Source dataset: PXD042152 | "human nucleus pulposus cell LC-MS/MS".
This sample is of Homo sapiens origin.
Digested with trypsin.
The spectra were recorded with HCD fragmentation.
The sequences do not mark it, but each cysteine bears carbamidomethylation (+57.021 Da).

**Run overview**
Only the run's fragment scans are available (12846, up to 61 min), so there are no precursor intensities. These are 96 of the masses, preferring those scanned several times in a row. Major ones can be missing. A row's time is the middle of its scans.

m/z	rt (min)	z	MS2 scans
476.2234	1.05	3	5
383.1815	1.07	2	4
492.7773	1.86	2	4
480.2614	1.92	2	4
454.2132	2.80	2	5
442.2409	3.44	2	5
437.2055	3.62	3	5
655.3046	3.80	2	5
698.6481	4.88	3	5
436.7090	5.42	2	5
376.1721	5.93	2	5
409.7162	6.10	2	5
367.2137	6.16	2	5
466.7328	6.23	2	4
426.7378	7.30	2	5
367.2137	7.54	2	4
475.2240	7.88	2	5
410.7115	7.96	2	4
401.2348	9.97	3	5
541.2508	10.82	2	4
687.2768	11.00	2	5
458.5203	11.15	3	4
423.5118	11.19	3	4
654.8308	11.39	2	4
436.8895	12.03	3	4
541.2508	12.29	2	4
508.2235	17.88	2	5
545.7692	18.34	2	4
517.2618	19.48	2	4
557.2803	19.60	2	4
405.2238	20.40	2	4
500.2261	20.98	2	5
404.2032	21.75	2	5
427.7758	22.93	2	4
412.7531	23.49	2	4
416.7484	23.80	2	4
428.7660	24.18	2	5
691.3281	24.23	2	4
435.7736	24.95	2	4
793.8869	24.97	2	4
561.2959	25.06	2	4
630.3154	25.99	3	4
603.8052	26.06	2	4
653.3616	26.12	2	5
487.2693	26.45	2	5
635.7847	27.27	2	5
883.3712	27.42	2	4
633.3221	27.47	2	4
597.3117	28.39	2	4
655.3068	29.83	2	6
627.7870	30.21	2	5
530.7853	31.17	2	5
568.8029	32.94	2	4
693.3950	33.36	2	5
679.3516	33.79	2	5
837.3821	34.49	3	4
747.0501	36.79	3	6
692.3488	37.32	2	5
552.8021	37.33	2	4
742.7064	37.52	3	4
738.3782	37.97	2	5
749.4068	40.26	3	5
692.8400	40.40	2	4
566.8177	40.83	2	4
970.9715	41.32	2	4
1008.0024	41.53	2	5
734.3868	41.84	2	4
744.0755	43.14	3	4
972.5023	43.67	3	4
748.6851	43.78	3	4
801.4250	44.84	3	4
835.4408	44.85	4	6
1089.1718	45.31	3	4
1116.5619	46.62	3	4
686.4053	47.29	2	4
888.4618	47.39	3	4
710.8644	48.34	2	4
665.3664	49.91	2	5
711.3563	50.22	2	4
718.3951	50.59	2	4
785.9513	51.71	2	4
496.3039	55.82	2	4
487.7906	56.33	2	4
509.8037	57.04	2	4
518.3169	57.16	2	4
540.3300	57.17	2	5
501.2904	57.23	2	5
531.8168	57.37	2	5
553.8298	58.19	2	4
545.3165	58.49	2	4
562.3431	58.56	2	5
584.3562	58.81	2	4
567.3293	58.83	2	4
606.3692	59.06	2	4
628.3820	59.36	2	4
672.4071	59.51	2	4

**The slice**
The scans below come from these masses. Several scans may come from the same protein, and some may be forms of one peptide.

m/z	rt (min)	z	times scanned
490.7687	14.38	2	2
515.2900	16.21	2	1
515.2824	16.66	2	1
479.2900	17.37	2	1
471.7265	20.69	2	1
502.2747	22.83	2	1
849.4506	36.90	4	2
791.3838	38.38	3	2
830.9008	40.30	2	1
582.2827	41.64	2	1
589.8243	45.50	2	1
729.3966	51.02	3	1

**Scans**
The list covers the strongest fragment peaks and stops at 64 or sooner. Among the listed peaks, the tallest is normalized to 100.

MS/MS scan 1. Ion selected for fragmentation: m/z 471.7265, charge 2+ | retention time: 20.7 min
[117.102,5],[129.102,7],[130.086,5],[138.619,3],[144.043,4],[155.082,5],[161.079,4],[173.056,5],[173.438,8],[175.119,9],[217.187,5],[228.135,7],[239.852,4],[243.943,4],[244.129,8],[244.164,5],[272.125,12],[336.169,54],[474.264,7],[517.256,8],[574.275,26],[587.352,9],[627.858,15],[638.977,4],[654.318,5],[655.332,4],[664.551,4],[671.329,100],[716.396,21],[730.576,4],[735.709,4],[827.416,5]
Matches:
  DGVPGGPGMR: 0.99
Source protein: Collagen alpha-1(III) chain (COL3A1, P02461)
Ion assignments: y1 (175.119), y5 (517.256), y6 (574.275), y7 (671.329), y7^2+ (336.169), y9 (827.416), b2 (173.056), b3 (272.125), a3 (244.129), int. PG (155.082)

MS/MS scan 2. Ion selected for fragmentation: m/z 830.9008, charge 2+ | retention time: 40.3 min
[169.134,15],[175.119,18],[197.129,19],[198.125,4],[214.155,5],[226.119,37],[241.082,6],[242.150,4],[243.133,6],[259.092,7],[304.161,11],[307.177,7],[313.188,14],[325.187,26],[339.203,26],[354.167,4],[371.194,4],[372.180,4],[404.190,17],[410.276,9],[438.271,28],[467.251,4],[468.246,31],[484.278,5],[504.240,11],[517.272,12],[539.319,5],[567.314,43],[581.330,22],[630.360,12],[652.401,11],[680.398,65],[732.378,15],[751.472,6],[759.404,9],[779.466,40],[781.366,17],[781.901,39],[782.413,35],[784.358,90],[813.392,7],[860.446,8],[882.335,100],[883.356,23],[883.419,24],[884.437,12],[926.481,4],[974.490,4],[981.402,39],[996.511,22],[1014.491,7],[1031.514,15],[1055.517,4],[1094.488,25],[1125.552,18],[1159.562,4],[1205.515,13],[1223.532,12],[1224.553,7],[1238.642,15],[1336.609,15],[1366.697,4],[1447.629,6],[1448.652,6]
Matches: none found

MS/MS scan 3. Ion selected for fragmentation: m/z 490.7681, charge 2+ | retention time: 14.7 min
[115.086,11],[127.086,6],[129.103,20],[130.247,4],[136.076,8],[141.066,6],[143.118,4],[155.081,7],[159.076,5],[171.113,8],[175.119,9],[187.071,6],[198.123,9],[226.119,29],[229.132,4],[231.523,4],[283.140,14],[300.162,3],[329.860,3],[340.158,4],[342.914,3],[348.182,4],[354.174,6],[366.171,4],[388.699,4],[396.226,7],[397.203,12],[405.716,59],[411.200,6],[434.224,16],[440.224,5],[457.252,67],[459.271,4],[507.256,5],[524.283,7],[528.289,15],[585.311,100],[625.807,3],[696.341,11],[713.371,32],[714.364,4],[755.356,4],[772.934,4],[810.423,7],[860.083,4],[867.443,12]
Matches:
  LGPQGAPGQR: 0.99
Source protein: Collagen alpha-2(V) chain (COL5A2, P05997)
Ion assignments: y1 (175.119), y4 (457.252), y5 (528.289), y6 (585.311), y7 (713.371), y8 (810.423), y8^2+ (405.716), y9 (867.443), y9^2+ (434.224), b2 (171.113), b4 (396.226), b6 (524.283), y4-NH3 (440.224), y7-NH3 (696.341), y8-NH3^2+ (397.203), b6-NH3 (507.256), a2 (143.118), int. GP-CO (127.086), int. GP (155.081), int. PQ-CO (198.123), int. PQ (226.119), int. GPQ (283.140)

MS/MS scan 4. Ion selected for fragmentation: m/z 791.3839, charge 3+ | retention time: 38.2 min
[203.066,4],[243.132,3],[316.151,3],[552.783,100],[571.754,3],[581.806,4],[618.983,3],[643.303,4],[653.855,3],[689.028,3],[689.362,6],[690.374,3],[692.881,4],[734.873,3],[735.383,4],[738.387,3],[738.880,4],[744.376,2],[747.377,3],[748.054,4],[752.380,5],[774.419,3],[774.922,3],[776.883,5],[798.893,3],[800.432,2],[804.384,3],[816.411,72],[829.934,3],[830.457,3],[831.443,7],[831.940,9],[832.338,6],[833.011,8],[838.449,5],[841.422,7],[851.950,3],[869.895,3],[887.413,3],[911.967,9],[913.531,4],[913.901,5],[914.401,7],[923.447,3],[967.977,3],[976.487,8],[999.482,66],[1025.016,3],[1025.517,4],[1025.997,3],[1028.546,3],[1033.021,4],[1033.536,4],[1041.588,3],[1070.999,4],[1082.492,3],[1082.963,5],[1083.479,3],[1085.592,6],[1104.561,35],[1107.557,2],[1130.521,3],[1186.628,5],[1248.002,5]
Matches: none found

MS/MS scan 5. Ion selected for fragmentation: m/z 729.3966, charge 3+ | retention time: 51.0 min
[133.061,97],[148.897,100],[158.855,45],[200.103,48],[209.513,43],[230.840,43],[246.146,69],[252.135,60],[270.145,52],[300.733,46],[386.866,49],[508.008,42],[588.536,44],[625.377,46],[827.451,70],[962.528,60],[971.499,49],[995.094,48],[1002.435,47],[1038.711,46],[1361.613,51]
Matches: no peptide assigned

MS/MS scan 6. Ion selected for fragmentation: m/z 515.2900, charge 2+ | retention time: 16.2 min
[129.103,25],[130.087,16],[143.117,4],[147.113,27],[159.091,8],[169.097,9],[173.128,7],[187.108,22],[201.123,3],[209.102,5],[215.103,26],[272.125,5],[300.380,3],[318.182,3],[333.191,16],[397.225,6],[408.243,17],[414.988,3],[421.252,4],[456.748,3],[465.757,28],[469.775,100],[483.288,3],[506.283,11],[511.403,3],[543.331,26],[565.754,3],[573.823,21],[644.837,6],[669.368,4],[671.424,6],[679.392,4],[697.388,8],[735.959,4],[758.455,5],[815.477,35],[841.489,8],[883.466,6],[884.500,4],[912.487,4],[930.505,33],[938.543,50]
Matches:
  VDGSKPIWK: 0.99
Source protein: FMR1-interacting protein NUFIP2 (NUFIP2, Q7Z417)
Ion assignments: y1 (147.113), y2 (333.191), y4 (543.331), y5 (671.424), y6 (758.455), y7 (815.477), y7^2+ (408.243), y8 (930.505), y8^2+ (465.757), b2 (215.103), b3 (272.125), b7 (697.388), b8 (883.466), y1-H2O (129.103), y1-NH3 (130.087), y8-H2O (912.487), y8-H2O^2+ (456.748), a2 (187.108), parent-H2O^2+ (506.283), int. PIW (397.225), W immonium (159.091)

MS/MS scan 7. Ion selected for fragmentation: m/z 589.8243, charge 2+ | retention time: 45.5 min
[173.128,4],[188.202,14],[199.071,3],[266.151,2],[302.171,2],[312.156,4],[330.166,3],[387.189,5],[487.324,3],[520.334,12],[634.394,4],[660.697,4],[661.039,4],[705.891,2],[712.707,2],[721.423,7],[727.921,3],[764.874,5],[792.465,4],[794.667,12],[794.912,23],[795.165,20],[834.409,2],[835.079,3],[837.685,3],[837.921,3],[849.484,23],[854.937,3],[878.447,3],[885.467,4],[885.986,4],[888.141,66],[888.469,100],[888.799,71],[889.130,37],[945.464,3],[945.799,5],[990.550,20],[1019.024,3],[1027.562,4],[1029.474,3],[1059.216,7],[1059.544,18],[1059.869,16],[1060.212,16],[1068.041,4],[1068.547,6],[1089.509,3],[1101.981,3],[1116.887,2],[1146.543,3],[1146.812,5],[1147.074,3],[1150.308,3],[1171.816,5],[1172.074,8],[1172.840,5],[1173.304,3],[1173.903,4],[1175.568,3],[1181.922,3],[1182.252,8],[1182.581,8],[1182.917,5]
Matches:
  (+42.01)-SSLGASFVQIK: 0.90
Source protein: Mitogen-activated protein kinase kinase kinase 20 (MAP3K20, Q9NYL2)
Ion assignments: y4 (487.324), y5 (634.394), y6 (721.423), y7 (792.465), y8 (849.484), b3 (330.166), b4 (387.189), b2-H2O (199.071), b3-H2O (312.156), a3 (302.171)

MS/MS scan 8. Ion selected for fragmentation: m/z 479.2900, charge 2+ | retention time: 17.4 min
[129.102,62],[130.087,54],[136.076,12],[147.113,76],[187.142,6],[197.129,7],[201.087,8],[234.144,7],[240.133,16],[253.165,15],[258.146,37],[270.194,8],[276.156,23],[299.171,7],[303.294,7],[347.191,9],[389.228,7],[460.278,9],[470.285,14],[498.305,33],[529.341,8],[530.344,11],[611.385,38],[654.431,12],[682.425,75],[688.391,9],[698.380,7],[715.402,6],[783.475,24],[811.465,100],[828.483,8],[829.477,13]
Matches:
  LRVELAEK: 0.99
Source protein: Myosin-10 (MYH10, P35580)
Ion assignments: y1 (147.113), y2 (276.156), y3 (347.191), y4 (460.278), y6 (688.391), b2 (270.194), b4 (498.305), b5 (611.385), b6 (682.425), b7 (811.465), y1-H2O (129.102), y1-NH3 (130.087), y2-H2O (258.146), b2-NH3 (253.165), a6 (654.431), a7 (783.475), parent-H2O^2+ (470.285), int. AE (201.087)

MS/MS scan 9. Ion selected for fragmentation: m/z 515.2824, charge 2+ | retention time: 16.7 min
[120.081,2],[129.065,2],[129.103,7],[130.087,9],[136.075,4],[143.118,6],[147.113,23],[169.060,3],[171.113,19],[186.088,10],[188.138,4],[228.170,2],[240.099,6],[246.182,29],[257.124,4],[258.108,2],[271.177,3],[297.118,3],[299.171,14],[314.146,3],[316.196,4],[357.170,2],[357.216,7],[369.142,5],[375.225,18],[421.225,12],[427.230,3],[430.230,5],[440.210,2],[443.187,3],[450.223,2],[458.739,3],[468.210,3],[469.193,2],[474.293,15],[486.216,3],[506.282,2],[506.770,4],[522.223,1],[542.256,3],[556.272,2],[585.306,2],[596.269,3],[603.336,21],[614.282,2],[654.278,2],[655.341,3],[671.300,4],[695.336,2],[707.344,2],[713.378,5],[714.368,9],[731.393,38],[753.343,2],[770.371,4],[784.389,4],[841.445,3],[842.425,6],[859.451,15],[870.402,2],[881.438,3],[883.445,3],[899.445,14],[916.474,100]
Matches:
  QGLPATSDIK: 0.98
Source protein: Phospholipid-transporting ATPase IA (ATP8A1, Q9Y2Q0)
Ion assignments: y1 (147.113), y3 (375.225), y7 (731.393), b2 (186.088), b3 (299.171), b7 (655.341), b8 (770.371), b9 (883.445), y1-H2O (129.103), y1-NH3 (130.087), y3-H2O (357.216), y7-H2O (713.378), y7-NH3 (714.368), b2-NH3 (169.060), b8-NH3 (753.343), a3 (271.177), parent-H2O^2+ (506.282), parent-NH3^2+ (506.770)

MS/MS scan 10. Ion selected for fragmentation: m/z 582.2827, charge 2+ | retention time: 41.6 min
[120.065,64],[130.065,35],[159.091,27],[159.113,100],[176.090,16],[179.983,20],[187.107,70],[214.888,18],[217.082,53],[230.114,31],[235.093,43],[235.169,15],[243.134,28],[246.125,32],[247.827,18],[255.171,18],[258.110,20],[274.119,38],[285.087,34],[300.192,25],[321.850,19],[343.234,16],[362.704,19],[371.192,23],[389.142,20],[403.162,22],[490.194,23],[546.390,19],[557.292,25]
Matches:
  SVIEQVSWDT: 0.99
Source protein: Myosin phosphatase Rho-interacting protein (MPRIP, Q6WCQ1)
Ion assignments: y1 (120.065), y2 (235.093), b2 (187.107), b3 (300.192), b5 (557.292), y2-H2O (217.082), y3-H2O (403.162), y4-H2O (490.194), a2 (159.113), int. EQ-CO (230.114), int. IE (243.134), int. SW-CO (246.125), int. EQ (258.110), int. SW (274.119), int. IEQ (371.192), int. SWD (389.142), W immonium (159.091)

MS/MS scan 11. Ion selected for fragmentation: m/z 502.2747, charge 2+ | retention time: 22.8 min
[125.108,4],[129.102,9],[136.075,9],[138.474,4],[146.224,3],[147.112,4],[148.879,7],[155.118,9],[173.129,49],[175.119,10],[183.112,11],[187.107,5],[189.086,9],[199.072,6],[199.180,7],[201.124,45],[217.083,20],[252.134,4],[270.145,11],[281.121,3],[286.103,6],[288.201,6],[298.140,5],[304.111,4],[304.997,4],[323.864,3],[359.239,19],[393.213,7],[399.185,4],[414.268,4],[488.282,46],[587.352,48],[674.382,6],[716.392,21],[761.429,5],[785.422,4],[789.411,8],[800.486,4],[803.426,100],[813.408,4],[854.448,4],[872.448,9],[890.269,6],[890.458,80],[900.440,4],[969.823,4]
Matches:
  LSSEVEALR: 0.99
Source protein: Desmoplakin (DSP, P15924)
Ion assignments: y1 (175.119), y2 (288.201), y3 (359.239), y4 (488.282), y5 (587.352), y6 (716.392), y7 (803.426), y8 (890.458), b2 (201.124), y7-H2O (785.422), y7-H2O^2+ (393.213), y8-H2O (872.448), b2-H2O (183.112), b3-H2O (270.145), b4-H2O (399.185), a2 (173.129), int. SE-CO (189.086), int. SE-H2O (199.072), int. SE (217.083), int. SSE-H2O (286.103), int. SSE (304.111)

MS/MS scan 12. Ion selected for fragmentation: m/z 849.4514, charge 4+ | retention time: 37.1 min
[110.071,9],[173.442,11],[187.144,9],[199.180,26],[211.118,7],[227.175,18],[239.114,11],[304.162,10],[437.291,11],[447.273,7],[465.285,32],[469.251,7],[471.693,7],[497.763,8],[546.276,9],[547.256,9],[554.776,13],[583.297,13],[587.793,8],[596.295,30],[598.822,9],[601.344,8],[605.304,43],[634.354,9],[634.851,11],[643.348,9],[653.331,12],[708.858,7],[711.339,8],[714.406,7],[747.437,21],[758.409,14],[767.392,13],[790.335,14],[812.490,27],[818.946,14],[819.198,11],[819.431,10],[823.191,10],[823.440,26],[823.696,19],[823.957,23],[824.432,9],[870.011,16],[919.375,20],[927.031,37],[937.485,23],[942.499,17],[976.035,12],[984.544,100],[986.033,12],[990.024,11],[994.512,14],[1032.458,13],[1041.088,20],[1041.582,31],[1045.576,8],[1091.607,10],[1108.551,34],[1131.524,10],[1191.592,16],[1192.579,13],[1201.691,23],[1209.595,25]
Matches: none found

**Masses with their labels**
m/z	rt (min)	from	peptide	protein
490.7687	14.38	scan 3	LGPQGAPGQR	COL5A2
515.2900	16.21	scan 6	VDGSKPIWK	NUFIP2
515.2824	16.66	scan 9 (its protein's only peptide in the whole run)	QGLPATSDIK	ATP8A1 (rests on one peptide)
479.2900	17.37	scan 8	LRVELAEK	MYH10
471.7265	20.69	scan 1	DGVPGGPGMR	COL3A1
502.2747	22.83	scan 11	LSSEVEALR	DSP
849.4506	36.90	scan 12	unlabelled	-
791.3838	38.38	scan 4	unlabelled	-
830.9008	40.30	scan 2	unlabelled	-
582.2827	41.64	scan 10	SVIEQVSWDT	MPRIP
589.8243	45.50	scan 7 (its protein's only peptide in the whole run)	(+42.01)-SSLGASFVQIK	MAP3K20 (rests on one peptide)
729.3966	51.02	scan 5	unlabelled	-